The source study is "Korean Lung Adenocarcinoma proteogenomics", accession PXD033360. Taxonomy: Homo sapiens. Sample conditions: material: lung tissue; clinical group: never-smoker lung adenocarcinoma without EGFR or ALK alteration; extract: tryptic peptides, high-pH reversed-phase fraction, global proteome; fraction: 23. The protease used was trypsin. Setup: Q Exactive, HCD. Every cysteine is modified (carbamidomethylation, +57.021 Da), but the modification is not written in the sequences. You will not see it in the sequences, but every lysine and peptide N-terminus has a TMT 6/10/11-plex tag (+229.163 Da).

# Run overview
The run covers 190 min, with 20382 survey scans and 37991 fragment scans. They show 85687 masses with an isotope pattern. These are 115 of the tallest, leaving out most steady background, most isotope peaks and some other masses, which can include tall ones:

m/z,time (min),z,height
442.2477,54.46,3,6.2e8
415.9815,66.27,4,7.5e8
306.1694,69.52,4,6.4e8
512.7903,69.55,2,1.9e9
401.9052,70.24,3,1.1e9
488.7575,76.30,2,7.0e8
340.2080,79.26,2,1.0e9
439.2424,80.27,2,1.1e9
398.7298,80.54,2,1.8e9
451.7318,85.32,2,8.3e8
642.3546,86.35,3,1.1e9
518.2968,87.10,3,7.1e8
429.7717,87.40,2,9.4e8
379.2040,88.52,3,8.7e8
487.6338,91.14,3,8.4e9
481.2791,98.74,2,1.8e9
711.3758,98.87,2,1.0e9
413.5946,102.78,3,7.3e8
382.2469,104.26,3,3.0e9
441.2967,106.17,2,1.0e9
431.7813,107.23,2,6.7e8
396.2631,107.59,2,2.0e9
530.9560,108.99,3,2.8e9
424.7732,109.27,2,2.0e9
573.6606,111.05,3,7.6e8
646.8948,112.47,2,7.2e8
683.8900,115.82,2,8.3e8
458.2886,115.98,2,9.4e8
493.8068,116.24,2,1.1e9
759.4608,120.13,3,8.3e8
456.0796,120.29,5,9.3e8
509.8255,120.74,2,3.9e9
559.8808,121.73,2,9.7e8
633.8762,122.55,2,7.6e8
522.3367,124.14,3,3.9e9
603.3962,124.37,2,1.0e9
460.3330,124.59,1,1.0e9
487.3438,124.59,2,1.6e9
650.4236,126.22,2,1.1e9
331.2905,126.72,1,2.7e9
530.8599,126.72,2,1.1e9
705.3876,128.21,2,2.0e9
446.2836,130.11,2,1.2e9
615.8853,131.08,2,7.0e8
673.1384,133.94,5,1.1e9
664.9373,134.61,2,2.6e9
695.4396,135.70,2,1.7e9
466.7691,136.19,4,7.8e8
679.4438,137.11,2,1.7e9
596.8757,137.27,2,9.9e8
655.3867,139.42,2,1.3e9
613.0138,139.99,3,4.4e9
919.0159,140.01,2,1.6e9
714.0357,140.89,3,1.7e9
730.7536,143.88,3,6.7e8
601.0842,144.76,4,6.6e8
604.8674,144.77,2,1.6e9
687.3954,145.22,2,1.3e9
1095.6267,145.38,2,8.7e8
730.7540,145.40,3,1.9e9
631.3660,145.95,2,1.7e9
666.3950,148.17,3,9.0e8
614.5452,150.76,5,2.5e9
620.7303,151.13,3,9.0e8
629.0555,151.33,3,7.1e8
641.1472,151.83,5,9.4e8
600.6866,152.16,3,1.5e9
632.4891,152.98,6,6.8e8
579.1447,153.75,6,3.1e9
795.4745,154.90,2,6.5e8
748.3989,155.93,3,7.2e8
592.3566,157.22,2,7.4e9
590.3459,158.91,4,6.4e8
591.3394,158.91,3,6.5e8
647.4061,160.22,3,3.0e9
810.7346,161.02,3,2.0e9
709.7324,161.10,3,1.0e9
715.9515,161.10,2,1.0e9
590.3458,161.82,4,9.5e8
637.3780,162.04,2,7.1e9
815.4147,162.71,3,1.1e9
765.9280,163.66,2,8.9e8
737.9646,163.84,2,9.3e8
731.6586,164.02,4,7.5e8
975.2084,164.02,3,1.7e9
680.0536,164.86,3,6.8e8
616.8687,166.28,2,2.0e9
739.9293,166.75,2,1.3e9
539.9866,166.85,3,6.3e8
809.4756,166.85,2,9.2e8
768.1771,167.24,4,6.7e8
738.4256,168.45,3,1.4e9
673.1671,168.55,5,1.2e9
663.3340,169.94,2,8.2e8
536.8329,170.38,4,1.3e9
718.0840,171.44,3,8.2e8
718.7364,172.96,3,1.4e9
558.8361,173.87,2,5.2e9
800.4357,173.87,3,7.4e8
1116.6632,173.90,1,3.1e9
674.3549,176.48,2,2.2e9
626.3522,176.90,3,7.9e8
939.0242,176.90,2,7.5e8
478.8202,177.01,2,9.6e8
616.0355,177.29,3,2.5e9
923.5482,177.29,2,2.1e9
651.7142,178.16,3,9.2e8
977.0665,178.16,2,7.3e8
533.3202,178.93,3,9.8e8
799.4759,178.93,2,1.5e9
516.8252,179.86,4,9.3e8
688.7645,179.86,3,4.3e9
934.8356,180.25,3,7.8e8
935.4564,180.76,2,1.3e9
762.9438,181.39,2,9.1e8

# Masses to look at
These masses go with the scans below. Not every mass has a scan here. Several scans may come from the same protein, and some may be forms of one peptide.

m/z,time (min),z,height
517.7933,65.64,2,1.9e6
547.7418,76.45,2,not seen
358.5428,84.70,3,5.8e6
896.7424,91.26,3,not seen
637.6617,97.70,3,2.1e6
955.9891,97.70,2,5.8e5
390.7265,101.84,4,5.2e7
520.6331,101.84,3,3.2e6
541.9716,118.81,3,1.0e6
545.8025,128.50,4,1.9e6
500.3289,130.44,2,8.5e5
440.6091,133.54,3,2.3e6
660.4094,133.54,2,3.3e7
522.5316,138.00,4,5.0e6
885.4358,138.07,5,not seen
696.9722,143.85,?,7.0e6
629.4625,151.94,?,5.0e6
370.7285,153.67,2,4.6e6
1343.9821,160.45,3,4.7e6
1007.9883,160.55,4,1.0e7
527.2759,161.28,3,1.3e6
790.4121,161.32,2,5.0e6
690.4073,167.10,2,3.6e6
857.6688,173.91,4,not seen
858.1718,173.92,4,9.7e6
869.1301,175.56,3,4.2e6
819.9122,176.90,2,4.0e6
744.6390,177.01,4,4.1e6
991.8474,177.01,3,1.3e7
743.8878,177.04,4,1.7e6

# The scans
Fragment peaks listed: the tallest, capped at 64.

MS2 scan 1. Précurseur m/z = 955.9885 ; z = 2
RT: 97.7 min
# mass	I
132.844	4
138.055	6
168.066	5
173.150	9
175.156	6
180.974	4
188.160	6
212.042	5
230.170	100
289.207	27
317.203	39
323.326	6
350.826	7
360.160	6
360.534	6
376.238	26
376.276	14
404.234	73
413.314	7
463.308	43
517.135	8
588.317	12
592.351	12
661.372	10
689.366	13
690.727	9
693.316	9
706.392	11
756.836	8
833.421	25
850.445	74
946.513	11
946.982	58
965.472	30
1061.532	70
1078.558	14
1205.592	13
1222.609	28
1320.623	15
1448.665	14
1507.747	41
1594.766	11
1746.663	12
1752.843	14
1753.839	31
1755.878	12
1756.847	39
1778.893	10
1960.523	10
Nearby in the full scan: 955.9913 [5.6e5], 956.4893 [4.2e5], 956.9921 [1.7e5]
Interpretation: SSPSTGSLDSGNESK, very high, 99%
Source protein: Arf-GAP with coiled-coil, ANK repeat and PH domain-containing protein 2 (ACAP2, Q15057)
Peak assignments: whole tag (230.170), y6 (850.445), b2 (404.234), b9 (1061.532), p-H2O^2 (946.982), y2 (463.308), y13 (1507.747), b1 (317.203), y7 (965.472), y10 (1222.609), a1 (289.207), a2 (376.238), b7 (833.421), b13 (1448.665), y1 (376.276), y8 (1078.558), b11 (1205.592), b5 (689.366), b4 (588.317), y3 (592.351), b8 (946.513), y4 (706.392), y14 (1594.766), a5 (661.372)

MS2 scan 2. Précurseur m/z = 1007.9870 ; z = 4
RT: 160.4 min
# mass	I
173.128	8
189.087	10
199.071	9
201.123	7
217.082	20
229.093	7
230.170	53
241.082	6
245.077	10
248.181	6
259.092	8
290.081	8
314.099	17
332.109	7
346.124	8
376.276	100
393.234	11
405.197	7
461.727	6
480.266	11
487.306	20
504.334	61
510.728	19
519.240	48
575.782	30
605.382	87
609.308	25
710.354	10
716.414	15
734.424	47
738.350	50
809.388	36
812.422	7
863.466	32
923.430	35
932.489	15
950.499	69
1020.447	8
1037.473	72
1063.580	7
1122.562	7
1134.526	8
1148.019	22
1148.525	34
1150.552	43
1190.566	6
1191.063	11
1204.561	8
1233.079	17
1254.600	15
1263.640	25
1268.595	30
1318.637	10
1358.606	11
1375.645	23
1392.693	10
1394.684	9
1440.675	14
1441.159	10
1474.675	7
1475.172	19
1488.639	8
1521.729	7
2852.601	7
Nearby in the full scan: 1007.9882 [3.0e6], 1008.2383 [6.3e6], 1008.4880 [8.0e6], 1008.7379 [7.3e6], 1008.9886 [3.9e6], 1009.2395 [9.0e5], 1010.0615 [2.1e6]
Interpretation: YSEEANNLIEECEQAERLGAVDESLSEETQK, very high, 99%
Source protein: ERO1-like protein alpha (ERO1A, Q96HE7)
Peak assignments: y1 (376.276), y3 (605.382), b7 (1037.473), y6 (950.499), y2 (504.334), whole tag (230.170), b4 (738.350), y4 (734.424), b8 (1150.552), b5 (809.388), b6 (923.430), b17^2 isotope (1148.525), y5 (863.466), b20^2 (1268.595), b9 (1263.640), b3 (609.308), b22^2 (1375.645), b17^2 (1148.019), SE internal (217.082), y2-NH3 (487.306), b24-NH3^2 (1475.172), DES-H2O internal (314.099), b19^2 (1233.079), y20^2 (1254.600), y6-H2O (932.489), y4-H2O (716.414), b1 (393.234), b2 (480.266), DE internal (245.077), SE-CO internal (189.087), b10 (1392.693), a4 (710.354), y10 (1394.684), SE-H2O internal (199.071), EE internal (259.092), SEE internal (346.124), EC internal (290.081), SL-CO internal (173.128), b7-NH3 (1020.447), b18^2 (1204.561), b24-H2O^2 (1474.675), NN internal (229.093), a8 (1122.562), y7 (1063.580), b11 (1521.729), DES internal (332.109), SL internal (201.123), EE-H2O internal (241.082)

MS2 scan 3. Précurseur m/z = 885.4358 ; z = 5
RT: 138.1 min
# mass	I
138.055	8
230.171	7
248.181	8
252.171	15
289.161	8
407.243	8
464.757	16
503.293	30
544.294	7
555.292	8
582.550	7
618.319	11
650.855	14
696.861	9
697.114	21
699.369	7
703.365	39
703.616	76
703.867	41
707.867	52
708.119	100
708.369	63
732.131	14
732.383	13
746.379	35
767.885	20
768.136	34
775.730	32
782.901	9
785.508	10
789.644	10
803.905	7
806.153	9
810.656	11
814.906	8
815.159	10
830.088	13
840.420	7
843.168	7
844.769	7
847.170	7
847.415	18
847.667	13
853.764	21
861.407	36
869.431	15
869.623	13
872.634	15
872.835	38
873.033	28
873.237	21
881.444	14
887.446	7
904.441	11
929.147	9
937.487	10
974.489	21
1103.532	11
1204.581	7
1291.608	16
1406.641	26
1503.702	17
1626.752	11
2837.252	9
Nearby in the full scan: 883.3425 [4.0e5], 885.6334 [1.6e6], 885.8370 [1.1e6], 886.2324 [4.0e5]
Interpretation: EQGLRDIASTPHELYRNDYATM[+15.9949]LPDSTEIDQDTINR, very high, 98%
Source protein: Collagen alpha-2(VI) chain (COL6A2, P12110)
Peak assignments: p-CH4SO^5 isotope (872.835), y7 (861.407), y6 (746.379), b18^3 (775.730), y4 (503.293), p-CH4SO^5 2nd isotope (873.033), y12 (1406.641), p-CH4SO^5 3rd isotope (873.237), y8 (974.489), b20^3 (853.764), y13 (1503.702), y11 (1291.608), b6^2 (464.757), p-CH4SO^5 (872.634), b10^2 (650.855), b19^3 (830.088), y9 (1103.532), y5 (618.319), b13^3 (555.292), b5^2 (407.243), y2 (289.161), y10 (1204.581), b16^3 (699.369), b21^3 (887.446), b3 (544.294), whole tag (230.171)

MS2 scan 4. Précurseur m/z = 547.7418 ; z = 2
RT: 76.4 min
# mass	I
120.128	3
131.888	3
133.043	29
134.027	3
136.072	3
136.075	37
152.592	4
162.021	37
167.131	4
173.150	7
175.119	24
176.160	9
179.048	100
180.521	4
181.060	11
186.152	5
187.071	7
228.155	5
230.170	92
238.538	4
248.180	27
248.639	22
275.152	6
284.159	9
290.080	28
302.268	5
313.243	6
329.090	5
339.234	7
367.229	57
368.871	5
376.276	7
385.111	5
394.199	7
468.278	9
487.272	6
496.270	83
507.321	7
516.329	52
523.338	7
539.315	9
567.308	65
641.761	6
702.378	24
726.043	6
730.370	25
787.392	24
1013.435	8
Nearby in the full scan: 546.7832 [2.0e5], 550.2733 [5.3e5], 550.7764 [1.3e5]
Interpretation: HEAYGEC, very high, 99%
Source protein: Collagen alpha-2(VI) chain (COL6A2, P12110)
Peak assignments: y1 (179.048), whole tag (230.170), b2 (496.270), b3 (567.308), b1 (367.229), imm Y (136.075), imm C(cam) (133.043), y2-H2O (290.080), b4 (730.370), a4 (702.378), b5 (787.392), a2 (468.278), a3 (539.315), a1 (339.234), GE internal (187.071), b5^2 (394.199)

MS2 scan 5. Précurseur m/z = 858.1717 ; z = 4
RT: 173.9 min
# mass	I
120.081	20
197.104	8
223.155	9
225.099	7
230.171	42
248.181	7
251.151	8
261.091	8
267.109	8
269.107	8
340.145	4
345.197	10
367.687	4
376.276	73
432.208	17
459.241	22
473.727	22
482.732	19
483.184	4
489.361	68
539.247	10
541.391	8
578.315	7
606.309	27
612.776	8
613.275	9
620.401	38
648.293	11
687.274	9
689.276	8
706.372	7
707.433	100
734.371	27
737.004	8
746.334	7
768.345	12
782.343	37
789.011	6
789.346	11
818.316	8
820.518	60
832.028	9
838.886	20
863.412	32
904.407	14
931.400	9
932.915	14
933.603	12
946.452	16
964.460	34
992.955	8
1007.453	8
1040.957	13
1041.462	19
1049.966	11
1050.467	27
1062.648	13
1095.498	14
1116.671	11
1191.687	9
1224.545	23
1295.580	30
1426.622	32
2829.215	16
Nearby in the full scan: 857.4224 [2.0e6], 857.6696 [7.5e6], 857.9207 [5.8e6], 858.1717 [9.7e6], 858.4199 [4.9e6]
Interpretation: DNFQETMEAMHIMGFSHEEILSMLK as its M+3 isotope, very high, 99%
Source protein: Myosin-10 (MYH10, P35580)
Peak assignments: y4 (707.433), y1 (376.276), y2 (489.361), y5 (820.518), whole tag (230.171), y3 (620.401), b11^2 (782.343), b6 (964.460), b5 (863.412), b10 (1426.622), b9 (1295.580), b16^2 isotope (1050.467), b4 (734.371), b3 (606.309), b8 (1224.545), b2 (459.241), imm F (120.081), b12^2 (838.886), b16-NH3^2 (1041.462), b6-H2O (946.452), b7 (1095.498), b14^2 (932.915), b13^2 (904.407), y7 (1062.648), b16-H2O^2 (1040.957), y6 (933.603), b16^2 (1049.966), b18^3 isotope (789.346), b1 (345.197), HI-CO internal (223.155), y8 (1191.687), b19^3 (832.028), HI internal (251.151), ME internal (261.091), MH internal (269.107), SH-CO internal (197.104), HE internal (267.109), a3 (578.315), SH internal (225.099), a4 (706.372), b18^3 (789.011), SHEE internal (483.184), AMH internal (340.145)

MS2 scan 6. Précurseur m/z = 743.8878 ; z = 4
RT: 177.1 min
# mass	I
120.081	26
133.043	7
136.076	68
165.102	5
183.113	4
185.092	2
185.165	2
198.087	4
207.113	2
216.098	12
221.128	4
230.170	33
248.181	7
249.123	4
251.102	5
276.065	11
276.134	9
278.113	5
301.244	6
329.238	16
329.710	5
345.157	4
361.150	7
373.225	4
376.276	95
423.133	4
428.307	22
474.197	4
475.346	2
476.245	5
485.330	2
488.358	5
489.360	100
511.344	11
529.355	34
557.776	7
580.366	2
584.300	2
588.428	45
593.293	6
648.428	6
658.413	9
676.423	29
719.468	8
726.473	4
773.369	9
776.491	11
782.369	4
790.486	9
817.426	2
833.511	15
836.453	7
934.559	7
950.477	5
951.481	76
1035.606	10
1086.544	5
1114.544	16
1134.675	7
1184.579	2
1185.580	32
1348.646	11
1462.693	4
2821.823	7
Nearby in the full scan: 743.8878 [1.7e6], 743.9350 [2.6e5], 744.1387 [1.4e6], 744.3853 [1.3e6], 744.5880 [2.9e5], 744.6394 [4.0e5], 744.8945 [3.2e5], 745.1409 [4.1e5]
Interpretation: VVTFCDYAYNTFQVTTGGMVLK, very high, 99%
Source protein: Complement C1q subcomponent subunit B (C1QB, P02746)
Peak assignments: y2 (489.360), y1 (376.276), b6 (951.481), imm Y (136.076), y3 (588.428), b3 (529.355), whole tag (230.170), b8 (1185.580), b4 (676.423), imm F (120.081), b2 (428.307), b1 (329.238), b7 (1114.544), y6 (833.511), NT internal (216.098), b3-H2O (511.344), y5 (776.491), b9 (1348.646), CD internal (276.065), y8 (1035.606), b4-H2O (658.413), FQ internal (276.134), y4 (719.468), y9 (1134.675), b5 (836.453), y7 (934.559), imm C(cam) (133.043), a1 (301.244), a4 (648.428), YN internal (278.113), a7 (1086.544), TF internal (249.123), b10 (1462.693), TF-CO internal (221.128), NT-H2O internal (198.087), GGMV internal (345.157), FCD internal (423.133)

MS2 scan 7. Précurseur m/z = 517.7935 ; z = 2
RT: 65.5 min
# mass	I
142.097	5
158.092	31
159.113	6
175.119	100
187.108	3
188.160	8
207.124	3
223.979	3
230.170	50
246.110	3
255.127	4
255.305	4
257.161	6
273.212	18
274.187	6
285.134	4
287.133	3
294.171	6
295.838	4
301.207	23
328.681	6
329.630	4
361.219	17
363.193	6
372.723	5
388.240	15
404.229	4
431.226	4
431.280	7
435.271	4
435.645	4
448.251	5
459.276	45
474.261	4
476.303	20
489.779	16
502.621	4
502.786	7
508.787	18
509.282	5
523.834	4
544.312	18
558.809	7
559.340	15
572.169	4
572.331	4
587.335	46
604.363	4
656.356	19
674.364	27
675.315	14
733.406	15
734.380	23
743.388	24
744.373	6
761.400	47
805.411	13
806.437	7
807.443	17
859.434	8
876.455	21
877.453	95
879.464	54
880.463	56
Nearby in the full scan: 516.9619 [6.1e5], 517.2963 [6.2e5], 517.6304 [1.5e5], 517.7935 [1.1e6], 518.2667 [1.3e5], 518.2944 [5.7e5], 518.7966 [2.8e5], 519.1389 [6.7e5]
Interpretation: ASAQSSVR, very high, 99%
Source protein: Arf-GAP with coiled-coil, ANK repeat and PH domain-containing protein 2 (ACAP2, Q15057)
Peak assignments: y1 (175.119), whole tag (230.170), b6 (761.400), b4 (587.335), b3 (459.276), y1-NH3 (158.092), b5 (674.364), b6-H2O (743.388), y7 (734.380), b1 (301.207), b5-H2O (656.356), p-H2O^2 (508.787), a1 (273.212), y3 (361.219), a6 (733.406), a4 (559.340), b2 (388.240), a3 (431.280), y2-NH3 (257.161), b6-NH3 (744.373), y2 (274.187), SV-CO internal (159.113), y4 (448.251), p-NH3^2 (509.282), y4-NH3 (431.226), SAQ internal (287.133), SV internal (187.108)

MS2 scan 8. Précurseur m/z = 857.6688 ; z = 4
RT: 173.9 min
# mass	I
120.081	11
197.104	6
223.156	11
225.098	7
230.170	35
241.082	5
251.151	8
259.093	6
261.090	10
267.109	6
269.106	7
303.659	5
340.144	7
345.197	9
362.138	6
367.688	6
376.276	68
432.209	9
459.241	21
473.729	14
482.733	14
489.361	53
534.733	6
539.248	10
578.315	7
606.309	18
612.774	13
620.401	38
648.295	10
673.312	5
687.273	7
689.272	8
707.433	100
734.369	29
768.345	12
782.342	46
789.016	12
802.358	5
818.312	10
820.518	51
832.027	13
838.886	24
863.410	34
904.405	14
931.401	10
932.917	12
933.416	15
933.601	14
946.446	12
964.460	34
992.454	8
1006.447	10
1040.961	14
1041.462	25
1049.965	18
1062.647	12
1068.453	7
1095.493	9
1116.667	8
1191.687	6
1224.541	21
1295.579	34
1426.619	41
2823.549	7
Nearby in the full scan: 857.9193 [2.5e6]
Interpretation: DNFQETMEAMHIMGFSHEEILSMLK as its M+1 isotope, very high, 99%
Source protein: Myosin-10 (MYH10, P35580)
Peak assignments: y4 (707.433), y1 (376.276), y2 (489.361), y5 (820.518), b11^2 (782.342), b10 (1426.619), y3 (620.401), whole tag (230.170), b5 (863.410), b9 (1295.579), b6 (964.460), b4 (734.369), b16-NH3^2 (1041.462), b12^2 (838.886), b2 (459.241), b8 (1224.541), b3 (606.309), b16^2 (1049.965), b14^2 isotope (933.416), b16-H2O^2 (1040.961), y6 (933.601), b13^2 (904.405), b19^3 (832.027), y7 (1062.647), b14^2 (932.917), b6-H2O (946.446), b18^3 (789.016), imm F (120.081), HI-CO internal (223.156), ME internal (261.090), b15^2 (1006.447), b1 (345.197), b7 (1095.493), HI internal (251.151), a3 (578.315), AMH internal (340.144), MH internal (269.106), SH internal (225.098), ETM internal (362.138), SH-CO internal (197.104), EE internal (259.093), HE internal (267.109), y8 (1191.687), EE-H2O internal (241.082)

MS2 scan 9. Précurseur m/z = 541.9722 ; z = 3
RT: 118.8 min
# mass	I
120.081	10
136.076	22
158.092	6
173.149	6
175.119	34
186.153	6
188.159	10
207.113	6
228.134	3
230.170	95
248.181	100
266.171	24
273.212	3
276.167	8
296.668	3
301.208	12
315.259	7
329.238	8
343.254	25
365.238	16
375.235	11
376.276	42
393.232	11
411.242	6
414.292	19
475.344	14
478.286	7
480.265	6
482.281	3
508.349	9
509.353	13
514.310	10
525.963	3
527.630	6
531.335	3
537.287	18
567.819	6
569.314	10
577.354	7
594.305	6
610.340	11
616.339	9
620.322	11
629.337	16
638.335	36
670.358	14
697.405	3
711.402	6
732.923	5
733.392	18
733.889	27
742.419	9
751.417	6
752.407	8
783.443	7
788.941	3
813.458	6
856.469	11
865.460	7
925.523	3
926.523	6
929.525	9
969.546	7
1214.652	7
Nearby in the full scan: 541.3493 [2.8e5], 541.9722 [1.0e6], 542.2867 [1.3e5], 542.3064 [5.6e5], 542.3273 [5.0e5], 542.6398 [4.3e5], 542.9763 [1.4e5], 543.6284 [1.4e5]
Interpretation: YSGTLNLDRVTR, very high, 99%
Source protein: Fatty acid synthase (FASN, P49327)
Peak assignments: whole tag (230.170), b4 (638.335), y1 (175.119), y4^2 (266.171), imm Y (136.076), b3 (537.287), y5-NH3 (629.337), a1 (365.238), a4 (610.340), y3 (375.235), b4-H2O (620.322), y7-NH3 (856.469), b1 (393.232), y4-NH3 (514.310), y6-NH3 (742.419), y11^2 (616.339), y2 (276.167), b6 (865.460), y11-NH3 (1214.652), y8-NH3 (969.546), y1-NH3 (158.092), b5 (751.417), b2 (480.265), y4 (531.335)

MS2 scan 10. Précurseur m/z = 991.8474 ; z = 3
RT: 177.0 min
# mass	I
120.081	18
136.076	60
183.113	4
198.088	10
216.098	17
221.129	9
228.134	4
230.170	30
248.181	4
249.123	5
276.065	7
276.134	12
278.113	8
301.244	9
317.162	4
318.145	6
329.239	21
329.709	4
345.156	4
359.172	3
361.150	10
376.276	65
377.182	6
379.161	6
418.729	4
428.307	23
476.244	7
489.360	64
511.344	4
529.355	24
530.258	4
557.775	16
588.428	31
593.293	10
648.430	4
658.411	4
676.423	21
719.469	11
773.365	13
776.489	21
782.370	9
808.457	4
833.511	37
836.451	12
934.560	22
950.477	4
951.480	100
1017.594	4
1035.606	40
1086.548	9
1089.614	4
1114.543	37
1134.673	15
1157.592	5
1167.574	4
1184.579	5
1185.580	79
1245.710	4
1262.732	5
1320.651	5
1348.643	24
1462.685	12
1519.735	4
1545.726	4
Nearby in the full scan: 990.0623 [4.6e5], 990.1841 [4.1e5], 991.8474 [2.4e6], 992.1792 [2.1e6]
Interpretation: VVTFCDYAYNTFQVTTGGMVLK as its M+1 isotope, very high, 99%
Source protein: Complement C1q subcomponent subunit B (C1QB, P02746)
Peak assignments: b6 (951.480), b8 (1185.580), y1 (376.276), y2 (489.360), imm Y (136.076), y8 (1035.606), b7 (1114.543), y6 (833.511), y3 (588.428), whole tag (230.170), b3 (529.355), b9 (1348.643), b2 (428.307), y7 (934.560), b4 (676.423), b1 (329.239), y5 (776.489), imm F (120.081), NT internal (216.098), y9 (1134.673), b5 (836.451), FQ internal (276.134), b10 (1462.685), y4 (719.469), YNT-H2O internal (361.150), NT-H2O internal (198.088), a1 (301.244), TF-CO internal (221.129), a7 (1086.548), YN internal (278.113), CD internal (276.065), YNT internal (379.161), TFQ internal (377.182), a9 (1320.651), TF internal (249.123), y10 (1262.732), a8 (1157.592), b3-H2O (511.344), b8-H2O (1167.574), b4-H2O (658.411), y10-NH3 (1245.710), a4 (648.430), a5 (808.457), b11-H2O (1545.726), QV internal (228.134), GGMV internal (345.156), y8-H2O (1017.594), TFQ-H2O internal (359.172)

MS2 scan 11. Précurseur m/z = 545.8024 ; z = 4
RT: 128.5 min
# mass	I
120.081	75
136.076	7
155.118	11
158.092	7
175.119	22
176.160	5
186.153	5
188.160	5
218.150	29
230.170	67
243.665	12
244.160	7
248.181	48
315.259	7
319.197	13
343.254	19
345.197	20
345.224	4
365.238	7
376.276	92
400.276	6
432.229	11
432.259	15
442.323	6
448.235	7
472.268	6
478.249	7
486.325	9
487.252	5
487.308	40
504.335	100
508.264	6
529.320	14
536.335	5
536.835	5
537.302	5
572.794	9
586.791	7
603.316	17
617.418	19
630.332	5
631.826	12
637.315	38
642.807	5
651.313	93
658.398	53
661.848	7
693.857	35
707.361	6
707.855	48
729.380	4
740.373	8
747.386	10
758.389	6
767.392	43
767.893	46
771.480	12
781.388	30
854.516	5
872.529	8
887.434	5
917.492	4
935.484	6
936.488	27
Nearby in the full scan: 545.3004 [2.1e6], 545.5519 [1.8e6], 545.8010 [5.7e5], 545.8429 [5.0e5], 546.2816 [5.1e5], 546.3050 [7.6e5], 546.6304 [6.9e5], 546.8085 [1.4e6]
Interpretation: DSPTQEREELFIQK as its M+2 isotope, very high, 99%
Source protein: Serine/threonine-protein phosphatase 2A 56 kDa regulatory subunit delta isoform (PPP2R5D, Q14738)
Peak assignments: y2 (504.335), b9^2 (651.313), y1 (376.276), imm F (120.081), whole tag (230.170), b10^2 (707.855), y2-NH3 (487.308), b11^2 (781.388), b1 (345.197), y3 (617.418), b2 (432.229), y2-H2O (486.325), b5-H2O (740.373), y2-NH3^2 (244.160), b8^2 (586.791), b5 (758.389), b6 (887.434), b4 (630.332), y13^2 (917.492)

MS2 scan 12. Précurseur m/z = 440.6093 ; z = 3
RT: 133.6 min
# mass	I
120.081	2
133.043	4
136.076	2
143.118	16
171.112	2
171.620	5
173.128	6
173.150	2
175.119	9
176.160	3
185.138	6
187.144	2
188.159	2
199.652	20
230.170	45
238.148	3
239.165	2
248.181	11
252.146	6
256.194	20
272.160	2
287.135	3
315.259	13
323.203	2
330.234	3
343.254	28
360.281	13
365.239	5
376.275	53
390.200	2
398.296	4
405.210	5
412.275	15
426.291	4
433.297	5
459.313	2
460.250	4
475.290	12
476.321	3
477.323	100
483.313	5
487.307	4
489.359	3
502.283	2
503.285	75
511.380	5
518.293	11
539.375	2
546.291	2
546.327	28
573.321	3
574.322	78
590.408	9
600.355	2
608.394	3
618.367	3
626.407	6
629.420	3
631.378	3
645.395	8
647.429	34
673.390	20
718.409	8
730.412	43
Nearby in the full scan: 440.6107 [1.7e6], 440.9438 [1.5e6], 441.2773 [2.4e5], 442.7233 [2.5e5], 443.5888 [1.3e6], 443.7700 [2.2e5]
Interpretation: ICAVGITK, very high, 99%
Source protein: Exportin-2 (CSE1L, P55060)
Peak assignments: y2 (477.323), b3 (574.322), b2 (503.285), y1 (376.275), whole tag (230.170), b5 (730.412), y4 (647.429), b1 (343.254), a3 (546.327), b4 (673.390), AV-CO internal (143.118), a1 (315.259), a2 (475.290), y3 (590.408), a4 (645.395), y5-NH3^2 (365.239), imm C(cam) (133.043), y4-H2O (629.420), y2^2 (239.165), y2-H2O (459.313), AV internal (171.112), GIT internal (272.160)

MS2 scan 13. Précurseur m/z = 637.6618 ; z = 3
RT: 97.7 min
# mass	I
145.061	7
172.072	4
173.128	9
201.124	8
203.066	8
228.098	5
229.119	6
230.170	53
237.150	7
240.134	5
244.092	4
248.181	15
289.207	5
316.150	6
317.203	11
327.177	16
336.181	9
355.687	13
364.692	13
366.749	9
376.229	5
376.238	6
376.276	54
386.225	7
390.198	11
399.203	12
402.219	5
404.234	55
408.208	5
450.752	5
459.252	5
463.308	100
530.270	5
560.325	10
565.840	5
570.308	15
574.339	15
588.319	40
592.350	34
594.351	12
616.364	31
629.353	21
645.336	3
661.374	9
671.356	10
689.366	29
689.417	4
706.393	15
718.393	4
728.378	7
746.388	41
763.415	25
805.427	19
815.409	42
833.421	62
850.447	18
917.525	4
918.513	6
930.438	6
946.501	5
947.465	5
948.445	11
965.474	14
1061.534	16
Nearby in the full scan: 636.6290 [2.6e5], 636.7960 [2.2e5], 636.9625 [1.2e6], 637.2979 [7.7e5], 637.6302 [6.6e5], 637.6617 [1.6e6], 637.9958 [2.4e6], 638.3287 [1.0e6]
Same neutral mass as scan 1, at another charge and at about the same time. The peaks in common include that scan's b8, b9, y1, y2, y3, y4, y6 and y7.
Interpretation: SSPSTGSLDSGNESK, very high, 99%
Source protein: Arf-GAP with coiled-coil, ANK repeat and PH domain-containing protein 2 (ACAP2, Q15057)
Peak assignments: y2 (463.308), b7 (833.421), b2 (404.234), y1 (376.276), whole tag (230.170), b7-H2O (815.409), b6 (746.388), b4 (588.319), y3 (592.350), b5 (689.366), y5 (763.415), a7 (805.427), y6 (850.447), b9 (1061.534), y4 (706.393), y3-H2O (574.339), b4-H2O (570.308), y7 (965.474), b1 (317.203), y7-NH3 (948.445), b5-H2O (671.356), a4 (560.325), a5 (661.374), SL-CO internal (173.128), DS internal (203.066), SL internal (201.124), b2-H2O (386.225), GS internal (145.061), b6-H2O (728.378), a8 (918.513), SLD internal (316.150), a2 (376.238), LD internal (229.119), b8 (946.501), y7-H2O (947.465), a1 (289.207), GN internal (172.072), NE internal (244.092), a6 (718.393)

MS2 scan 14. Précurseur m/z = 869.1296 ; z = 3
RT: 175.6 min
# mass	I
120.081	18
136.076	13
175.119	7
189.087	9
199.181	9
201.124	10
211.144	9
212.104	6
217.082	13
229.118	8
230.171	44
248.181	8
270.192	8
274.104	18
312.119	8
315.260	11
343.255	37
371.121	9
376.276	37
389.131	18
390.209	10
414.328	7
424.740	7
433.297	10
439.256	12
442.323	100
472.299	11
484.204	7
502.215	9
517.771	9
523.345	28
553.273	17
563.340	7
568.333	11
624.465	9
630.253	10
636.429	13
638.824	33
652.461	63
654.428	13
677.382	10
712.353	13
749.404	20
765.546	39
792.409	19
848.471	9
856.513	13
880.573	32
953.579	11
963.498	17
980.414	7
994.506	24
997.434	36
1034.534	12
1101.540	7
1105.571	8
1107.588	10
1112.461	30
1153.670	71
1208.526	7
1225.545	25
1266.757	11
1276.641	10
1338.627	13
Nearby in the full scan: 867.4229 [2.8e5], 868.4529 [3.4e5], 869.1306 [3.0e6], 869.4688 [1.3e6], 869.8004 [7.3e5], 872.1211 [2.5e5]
Interpretation: LEYNVDAANGIVMEGYLFK as its M+1 isotope, very high, 99%
Source protein: Arf-GAP with coiled-coil, ANK repeat and PH domain-containing protein 2 (ACAP2, Q15057)
Peak assignments: whole tag (230.171), y1 (376.276), b1 (343.255), y2 (523.345), b4 (749.404), imm F (120.081), b6 (963.498), y5 (856.513), imm Y (136.076), y3 (636.429), b7 (1034.534), b2 (472.299), a1 (315.260), b10 (1276.641), b5 (848.471), b8 (1105.571)

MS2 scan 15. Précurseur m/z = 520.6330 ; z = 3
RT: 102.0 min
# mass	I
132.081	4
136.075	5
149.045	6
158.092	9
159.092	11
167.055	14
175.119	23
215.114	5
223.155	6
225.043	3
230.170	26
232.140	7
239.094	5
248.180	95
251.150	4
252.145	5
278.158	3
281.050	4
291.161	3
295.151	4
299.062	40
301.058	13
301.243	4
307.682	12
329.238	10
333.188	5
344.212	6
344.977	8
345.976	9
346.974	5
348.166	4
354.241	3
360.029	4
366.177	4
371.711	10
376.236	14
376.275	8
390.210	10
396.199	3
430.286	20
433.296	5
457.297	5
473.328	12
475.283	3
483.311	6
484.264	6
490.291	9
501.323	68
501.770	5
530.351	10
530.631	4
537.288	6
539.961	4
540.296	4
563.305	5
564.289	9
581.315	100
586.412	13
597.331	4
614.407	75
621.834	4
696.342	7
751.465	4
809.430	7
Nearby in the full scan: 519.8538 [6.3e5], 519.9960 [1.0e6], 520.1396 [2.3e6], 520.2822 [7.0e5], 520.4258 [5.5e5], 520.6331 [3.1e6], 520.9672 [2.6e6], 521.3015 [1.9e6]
Interpretation: VTAIHIDPATHR, very high, 99%
Source protein: Fatty acid synthase (FASN, P49327)
Peak assignments: y5 (581.315), b4 (614.407), b3 (501.323), whole tag (230.170), y1 (175.119), b2 (430.286), b5^2 (376.236), a4 (586.412), a3 (473.328), b1 (329.238), b7^2 (490.291), y1-NH3 (158.092), y5-NH3 (564.289), y6 (696.342), y7 (809.430), b3-H2O (483.311), IH-CO internal (223.155), y4 (484.264), y5-H2O (563.305), a1 (301.243), b5 (751.465), HID internal (366.177), y2-NH3 (295.151), IH internal (251.150), y5^2 (291.161), y3-NH3 (396.199)

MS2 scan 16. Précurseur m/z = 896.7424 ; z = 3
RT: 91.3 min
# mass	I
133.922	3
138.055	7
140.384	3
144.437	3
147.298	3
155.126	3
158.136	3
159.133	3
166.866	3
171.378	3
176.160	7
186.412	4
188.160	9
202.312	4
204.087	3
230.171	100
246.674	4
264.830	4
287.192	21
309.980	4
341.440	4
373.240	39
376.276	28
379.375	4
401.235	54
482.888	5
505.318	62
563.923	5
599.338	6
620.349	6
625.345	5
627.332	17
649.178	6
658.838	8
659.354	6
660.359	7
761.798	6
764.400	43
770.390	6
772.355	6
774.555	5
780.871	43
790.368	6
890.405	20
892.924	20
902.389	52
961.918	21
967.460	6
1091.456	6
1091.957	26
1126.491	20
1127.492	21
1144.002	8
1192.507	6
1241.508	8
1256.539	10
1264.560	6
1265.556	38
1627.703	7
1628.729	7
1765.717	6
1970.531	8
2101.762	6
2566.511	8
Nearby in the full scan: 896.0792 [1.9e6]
Interpretation: GNPECDGKEDCSDGSDEK as its M+2 isotope, very high, 99%
Source protein: Suppressor of tumorigenicity 14 protein (ST14, Q9Y5Y6)
Peak assignments: whole tag (230.171), y2 (505.318), b2 (401.235), b6 (902.389), b10^2 (780.871), y5 (764.400), a2 (373.240), y1 (376.276), b16^2 isotope (1091.957), b1 (287.192), b13^2 (961.918), y8 isotope (1127.492), y12^2 (892.924), p-NH3^3 (890.405), y8 (1126.491), b4 (627.332), y9 (1241.508), b8^2 (658.838), DGKE internal isotope (660.359), a4 (599.338), b16^2 (1091.456), DGKE internal (659.354), y3 (620.349), b10-NH3^2 (772.355)

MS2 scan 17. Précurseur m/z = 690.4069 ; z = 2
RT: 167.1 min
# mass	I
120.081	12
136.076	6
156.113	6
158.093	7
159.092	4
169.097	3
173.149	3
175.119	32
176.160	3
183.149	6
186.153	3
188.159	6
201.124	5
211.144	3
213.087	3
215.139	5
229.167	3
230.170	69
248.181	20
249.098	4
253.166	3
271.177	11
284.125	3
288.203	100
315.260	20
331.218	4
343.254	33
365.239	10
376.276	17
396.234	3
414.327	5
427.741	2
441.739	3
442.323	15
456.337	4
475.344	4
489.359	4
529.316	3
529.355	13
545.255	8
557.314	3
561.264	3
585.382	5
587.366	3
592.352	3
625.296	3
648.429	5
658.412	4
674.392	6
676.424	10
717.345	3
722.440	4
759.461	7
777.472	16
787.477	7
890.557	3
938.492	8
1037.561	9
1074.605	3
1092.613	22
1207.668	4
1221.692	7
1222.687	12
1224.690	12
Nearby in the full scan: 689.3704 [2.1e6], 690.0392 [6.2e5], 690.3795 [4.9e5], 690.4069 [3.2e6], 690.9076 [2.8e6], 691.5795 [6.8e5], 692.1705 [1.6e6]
Interpretation: LVSFTLSDLR, very high, 99%
Source protein: E3 ubiquitin-protein ligase HECW2 (HECW2, Q9P2P5)
Peak assignments: y2 (288.203), whole tag (230.170), b1 (343.254), y1 (175.119), b8 (1092.613), a1 (315.260), b5 (777.472), b2 (442.323), b3 (529.355), imm F (120.081), y2-NH3 (271.177), b4 (676.424), y9 (1037.561), y8 (938.492), b5-H2O (759.461), y1-NH3 (158.093), LS internal (201.124), a4 (648.429), TL internal (215.139), a2 (414.327), b4-H2O (658.412), b6 (890.557), b8-H2O (1074.605)

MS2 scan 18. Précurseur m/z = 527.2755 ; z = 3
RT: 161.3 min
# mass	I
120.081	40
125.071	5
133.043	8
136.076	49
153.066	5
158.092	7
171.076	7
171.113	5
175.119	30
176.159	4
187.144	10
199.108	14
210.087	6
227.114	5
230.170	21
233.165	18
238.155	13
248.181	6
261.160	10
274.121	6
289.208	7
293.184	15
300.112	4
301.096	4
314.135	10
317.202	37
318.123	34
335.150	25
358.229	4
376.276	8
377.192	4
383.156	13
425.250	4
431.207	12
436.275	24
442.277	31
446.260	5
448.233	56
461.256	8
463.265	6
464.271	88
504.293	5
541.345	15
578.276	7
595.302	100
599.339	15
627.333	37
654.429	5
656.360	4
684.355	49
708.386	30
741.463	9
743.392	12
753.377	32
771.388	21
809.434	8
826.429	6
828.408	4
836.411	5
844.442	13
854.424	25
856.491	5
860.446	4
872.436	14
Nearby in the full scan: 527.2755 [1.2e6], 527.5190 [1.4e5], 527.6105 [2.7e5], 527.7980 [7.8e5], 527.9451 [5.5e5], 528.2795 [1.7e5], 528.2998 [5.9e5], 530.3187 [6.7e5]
Interpretation: SFYGSTLFLCR, very high, 99%
Source protein: Fatty acid synthase (FASN, P49327)
Peak assignments: y4 (595.302), b2 (464.271), y3 (448.233), imm Y (136.076), b4 (684.355), imm F (120.081), b1 (317.202), b3 (627.333), y2-NH3 (318.123), b5-H2O (753.377), y5 (708.386), y1 (175.119), b6-H2O (854.424), y2 (335.150), a2 (436.275), b5 (771.388), whole tag (230.170), LF-CO internal (233.165), a3 (599.339), b6 (872.436), a6 (844.442), y3-NH3 (431.207), a5 (743.392), LF internal (261.160), y6 (809.434), imm C(cam) (133.043), y1-NH3 (158.092), y4-NH3 (578.276), a1 (289.208), LC internal (274.121), b2-H2O (446.260), a4 (656.360)

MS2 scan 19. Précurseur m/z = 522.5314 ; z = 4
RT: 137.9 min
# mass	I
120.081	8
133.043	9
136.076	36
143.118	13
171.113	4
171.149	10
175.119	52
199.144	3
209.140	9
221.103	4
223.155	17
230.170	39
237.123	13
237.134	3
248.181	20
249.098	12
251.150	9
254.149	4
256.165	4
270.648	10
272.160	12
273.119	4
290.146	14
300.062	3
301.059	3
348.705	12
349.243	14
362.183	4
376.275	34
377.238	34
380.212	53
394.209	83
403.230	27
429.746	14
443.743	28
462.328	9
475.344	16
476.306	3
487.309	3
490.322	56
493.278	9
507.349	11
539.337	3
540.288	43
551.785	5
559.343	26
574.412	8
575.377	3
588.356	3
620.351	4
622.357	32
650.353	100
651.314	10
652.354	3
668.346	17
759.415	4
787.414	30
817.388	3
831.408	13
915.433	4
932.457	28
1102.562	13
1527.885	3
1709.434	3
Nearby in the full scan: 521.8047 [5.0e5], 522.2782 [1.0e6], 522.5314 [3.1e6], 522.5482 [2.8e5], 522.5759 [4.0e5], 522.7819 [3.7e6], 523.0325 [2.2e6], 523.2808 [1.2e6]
Interpretation: FICHVVGITYQHIDR, very high, 99%
Source protein: Eukaryotic translation initiation factor 3 subunit K (EIF3K, Q9UBQ5)
Peak assignments: b3 (650.353), b4^2 (394.209), b2 (490.322), y1 (175.119), y4 (540.288), whole tag (230.170), imm Y (136.076), b1 (377.238), a3 (622.357), b4 (787.414), b5^2 (443.743), y7 (932.457), y3 (403.230), HI-CO internal (223.155), y5 (668.346), y2 (290.146), a1 (349.243), GI-CO internal (143.118), y6 (831.408), y9 (1102.562), GIT internal (272.160), y4^2 (270.648), VV-CO internal (171.149), y5-NH3 (651.314), HV-CO internal (209.140), b6^2 (493.278), imm C(cam) (133.043), HI internal (251.150), a2 (462.328), imm F (120.081), y9^2 (551.785), VVG internal (256.165), GIT-H2O internal (254.149), y2-NH3 (273.119), y7-NH3 (915.433), a4 (759.415), GI internal (171.113), HV internal (237.134), VV internal (199.144)

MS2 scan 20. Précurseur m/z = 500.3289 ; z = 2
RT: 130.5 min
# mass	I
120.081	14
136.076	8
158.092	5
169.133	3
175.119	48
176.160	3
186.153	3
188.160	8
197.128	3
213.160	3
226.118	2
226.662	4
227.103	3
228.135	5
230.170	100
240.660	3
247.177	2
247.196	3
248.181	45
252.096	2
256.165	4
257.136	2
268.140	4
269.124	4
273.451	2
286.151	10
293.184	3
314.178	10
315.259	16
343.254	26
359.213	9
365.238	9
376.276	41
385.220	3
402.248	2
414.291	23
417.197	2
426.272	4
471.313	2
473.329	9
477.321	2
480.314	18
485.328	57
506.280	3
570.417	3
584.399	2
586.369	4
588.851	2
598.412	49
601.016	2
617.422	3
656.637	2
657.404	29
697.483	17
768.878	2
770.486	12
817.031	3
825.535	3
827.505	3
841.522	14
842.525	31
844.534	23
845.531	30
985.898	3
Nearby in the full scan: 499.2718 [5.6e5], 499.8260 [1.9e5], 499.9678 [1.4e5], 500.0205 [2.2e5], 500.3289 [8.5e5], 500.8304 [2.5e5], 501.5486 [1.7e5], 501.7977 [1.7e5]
Interpretation: LAALVQR, very high, 99%
Source protein: Coiled-coil domain-containing protein 85B (CCDC85B, Q15834)
Peak assignments: whole tag (230.170), b3 (485.328), b4 (598.412), y1 (175.119), y6 (657.404), b1 (343.254), b2 (414.291), b5 (697.483), a1 (315.259), y2-NH3 (286.151), y1-NH3 (158.092), AAL internal (256.165), y5 (586.369), a4 (570.417), y3-NH3 (385.220), b6 (825.535), y3 (402.248)

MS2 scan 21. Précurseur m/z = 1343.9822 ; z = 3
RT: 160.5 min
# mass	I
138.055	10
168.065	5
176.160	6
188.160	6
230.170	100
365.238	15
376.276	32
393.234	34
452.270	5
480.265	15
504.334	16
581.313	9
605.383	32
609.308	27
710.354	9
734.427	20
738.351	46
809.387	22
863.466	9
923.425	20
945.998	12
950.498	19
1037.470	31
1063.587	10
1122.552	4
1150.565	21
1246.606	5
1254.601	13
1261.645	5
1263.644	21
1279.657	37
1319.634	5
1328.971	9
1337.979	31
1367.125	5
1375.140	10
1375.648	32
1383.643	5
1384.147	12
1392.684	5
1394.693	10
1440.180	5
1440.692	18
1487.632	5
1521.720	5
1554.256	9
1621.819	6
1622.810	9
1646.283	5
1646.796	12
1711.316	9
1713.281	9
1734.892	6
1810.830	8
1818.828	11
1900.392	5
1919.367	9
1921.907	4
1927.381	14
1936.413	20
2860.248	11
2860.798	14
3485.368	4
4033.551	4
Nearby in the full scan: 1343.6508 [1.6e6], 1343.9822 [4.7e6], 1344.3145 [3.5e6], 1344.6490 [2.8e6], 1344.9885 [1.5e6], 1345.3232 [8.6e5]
Interpretation: YSEEANNLIEECEQAERLGAVDESLSEETQK as its M+1 isotope, very high, 98%
Source protein: ERO1-like protein alpha (ERO1A, Q96HE7)
Peak assignments: whole tag (230.170), b4 (738.351), y9 (1279.657), b1 (393.234), y1 (376.276), y3 (605.383), b22^2 (1375.648), b7 (1037.470), p-NH3^3 (1337.979), b3 (609.308), b5 (809.387), b8 (1150.565), b9 (1263.644), y4 (734.427), b6 (923.425), y6 (950.498), b23^2 isotope (1440.692), y2 (504.334), b2 (480.265), a1 (365.238), y20^2 (1254.601), y27^2 isotope (1646.796), y15^2 (945.998), y22^2 isotope (1384.147), y30^2 (1818.828), y10 (1394.693), y22-NH3^2 (1375.140), y7 (1063.587), y13 isotope (1622.810), a4 (710.354), a3 (581.313), y5 (863.466), b13 (1810.830), y14 (1734.892), y13 (1621.819), y9-H2O (1261.645), b23^2 (1440.180), y27^2 (1646.283), b10 (1392.684), b11 (1521.720), y22^2 (1383.643), b22-NH3^2 (1367.125), a2 (452.270), b9-NH3 (1246.606)

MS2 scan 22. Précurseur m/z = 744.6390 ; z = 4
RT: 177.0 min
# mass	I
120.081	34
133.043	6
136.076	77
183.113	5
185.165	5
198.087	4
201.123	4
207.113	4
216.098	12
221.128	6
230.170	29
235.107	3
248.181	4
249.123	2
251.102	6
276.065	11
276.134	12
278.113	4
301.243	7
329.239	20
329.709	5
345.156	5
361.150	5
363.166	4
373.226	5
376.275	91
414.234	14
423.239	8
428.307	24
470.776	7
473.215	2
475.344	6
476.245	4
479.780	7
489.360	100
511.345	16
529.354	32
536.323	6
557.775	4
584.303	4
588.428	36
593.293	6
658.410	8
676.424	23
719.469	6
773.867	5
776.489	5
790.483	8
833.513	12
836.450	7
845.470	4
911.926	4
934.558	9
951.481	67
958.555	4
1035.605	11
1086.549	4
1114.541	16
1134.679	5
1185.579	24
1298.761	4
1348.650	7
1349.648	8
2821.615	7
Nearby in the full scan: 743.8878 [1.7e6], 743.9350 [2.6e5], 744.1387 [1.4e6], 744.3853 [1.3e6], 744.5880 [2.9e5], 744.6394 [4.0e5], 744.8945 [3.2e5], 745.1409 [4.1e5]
Interpretation: VVTFCDYAYNTFQVTTGGMVLK as its M+3 isotope, high, 95%
Source protein: Complement C1q subcomponent subunit B (C1QB, P02746)
Peak assignments: y2 (489.360), y1 (376.275), imm Y (136.076), b6 (951.481), y3 (588.428), imm F (120.081), b3 (529.354), whole tag (230.170), b2 (428.307), b8 (1185.579), b4 (676.424), b1 (329.239), b3-H2O (511.345), b7 (1114.541), NT internal (216.098), FQ internal (276.134), y6 (833.513), CD internal (276.065), y8 (1035.605), y7 (934.558), b9 isotope (1349.648), b4-H2O (658.410), b5 (836.450), a1 (301.243), b9 (1348.650), imm C(cam) (133.043), y4 (719.469), TF-CO internal (221.128), y5 (776.489), VT-H2O internal (183.113), y9 (1134.679), GGMV internal (345.156), a7 (1086.549), YN internal (278.113), NTF internal (363.166), NT-H2O internal (198.087), VT internal (201.123), YA-CO internal (207.113), YA internal (235.107), TF internal (249.123)

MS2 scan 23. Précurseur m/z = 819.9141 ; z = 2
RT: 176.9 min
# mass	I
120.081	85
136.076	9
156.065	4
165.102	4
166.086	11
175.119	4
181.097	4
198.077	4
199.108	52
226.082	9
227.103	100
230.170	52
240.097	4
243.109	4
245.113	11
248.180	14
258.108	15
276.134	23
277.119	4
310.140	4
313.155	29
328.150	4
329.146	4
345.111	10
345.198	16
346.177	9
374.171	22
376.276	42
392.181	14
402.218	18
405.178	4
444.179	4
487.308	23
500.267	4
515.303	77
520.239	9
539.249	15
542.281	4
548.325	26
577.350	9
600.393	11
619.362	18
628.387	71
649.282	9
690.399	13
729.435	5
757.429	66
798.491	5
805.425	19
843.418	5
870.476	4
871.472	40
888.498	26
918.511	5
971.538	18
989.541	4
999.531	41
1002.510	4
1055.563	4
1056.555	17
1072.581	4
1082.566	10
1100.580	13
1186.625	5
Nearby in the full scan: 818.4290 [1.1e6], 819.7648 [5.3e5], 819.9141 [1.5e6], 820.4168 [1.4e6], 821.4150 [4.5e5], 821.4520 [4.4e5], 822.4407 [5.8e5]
Interpretation: DGLLENQTPEFF, very high, 99%
Source protein: Fatty acid synthase (FASN, P49327)
Peak assignments: PE internal (227.103), imm F (120.081), b3 (515.303), b4 (628.387), b5 (757.429), whole tag (230.170), TP internal (199.108), b7 (999.531), b6 (871.472), y2 (313.155), a3 (487.308), PEF internal (374.171), b2 (402.218), a7 (971.538), b1 (345.198), y4 (539.249), b8 (1100.580), y1 (166.086), a4 (600.393), b8-H2O (1082.566), a5 (729.435), TPE internal (328.150), a8 (1072.581), EF internal (277.119), TPE-H2O internal (310.140), TP-H2O internal (181.097), NQ internal (243.109)

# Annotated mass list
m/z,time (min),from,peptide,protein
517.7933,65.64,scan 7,ASAQSSVR,ACAP2
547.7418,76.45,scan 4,HEAYGEC,COL6A2
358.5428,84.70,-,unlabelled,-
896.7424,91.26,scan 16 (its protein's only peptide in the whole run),GNPECDGKEDCSDGSDEK as its M+2 isotope,ST14 (rests on one peptide)
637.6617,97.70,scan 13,SSPSTGSLDSGNESK,ACAP2
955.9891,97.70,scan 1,SSPSTGSLDSGNESK,ACAP2
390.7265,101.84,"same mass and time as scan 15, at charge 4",VTAIHIDPATHR,FASN
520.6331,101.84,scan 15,VTAIHIDPATHR,FASN
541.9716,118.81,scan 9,YSGTLNLDRVTR,FASN
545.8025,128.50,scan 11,DSPTQEREELFIQK as its M+2 isotope,PPP2R5D
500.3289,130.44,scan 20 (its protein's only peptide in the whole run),LAALVQR,CCDC85B (rests on one peptide)
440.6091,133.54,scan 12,ICAVGITK,CSE1L
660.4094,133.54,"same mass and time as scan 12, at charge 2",ICAVGITK,CSE1L
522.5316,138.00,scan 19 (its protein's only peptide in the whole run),FICHVVGITYQHIDR,EIF3K (rests on one peptide)
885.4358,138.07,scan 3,EQGLRDIASTPHELYRNDYATM[+15.9949]LPDSTEIDQDTINR,COL6A2
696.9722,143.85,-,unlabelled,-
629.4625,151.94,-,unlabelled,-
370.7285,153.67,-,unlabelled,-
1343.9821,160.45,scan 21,YSEEANNLIEECEQAERLGAVDESLSEETQK as its M+1 isotope,ERO1A
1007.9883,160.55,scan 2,YSEEANNLIEECEQAERLGAVDESLSEETQK,ERO1A
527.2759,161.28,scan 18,SFYGSTLFLCR,FASN
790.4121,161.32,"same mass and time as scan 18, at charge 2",SFYGSTLFLCR,FASN
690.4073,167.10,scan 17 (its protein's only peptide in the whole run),LVSFTLSDLR,HECW2 (rests on one peptide)
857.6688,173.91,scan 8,DNFQETMEAMHIMGFSHEEILSMLK as its M+1 isotope,MYH10
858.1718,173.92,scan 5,DNFQETMEAMHIMGFSHEEILSMLK as its M+3 isotope,MYH10
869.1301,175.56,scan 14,LEYNVDAANGIVMEGYLFK as its M+1 isotope,ACAP2
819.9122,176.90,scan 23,DGLLENQTPEFF,FASN
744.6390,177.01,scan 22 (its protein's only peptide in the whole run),VVTFCDYAYNTFQVTTGGMVLK as its M+3 isotope,C1QB (rests on one peptide)
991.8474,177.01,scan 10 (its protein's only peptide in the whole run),VVTFCDYAYNTFQVTTGGMVLK as its M+1 isotope,C1QB (rests on one peptide)
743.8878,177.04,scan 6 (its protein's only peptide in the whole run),VVTFCDYAYNTFQVTTGGMVLK,C1QB (rests on one peptide)

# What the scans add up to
- Scans 1, 7, 13 and 14: 3 peptides of Arf-GAP with coiled-coil, ANK repeat and PH domain-containing protein 2 (ACAP2, Q15057). These scans cover residues 257-275, 378-392 and 552-559 of its 778 residues.
- Scans 3 and 4: 2 peptides of Collagen alpha-2(VI) chain (COL6A2, P12110). These scans cover residues 198-233 and 240-246 of its 1019 residues.
- Scans 9, 15, 18 and 23: 4 peptides of Fatty acid synthase (FASN, P49327). These scans cover residues 1052-1063, 1394-1404, 1977-1988 and 1996-2007 of its 2511 residues.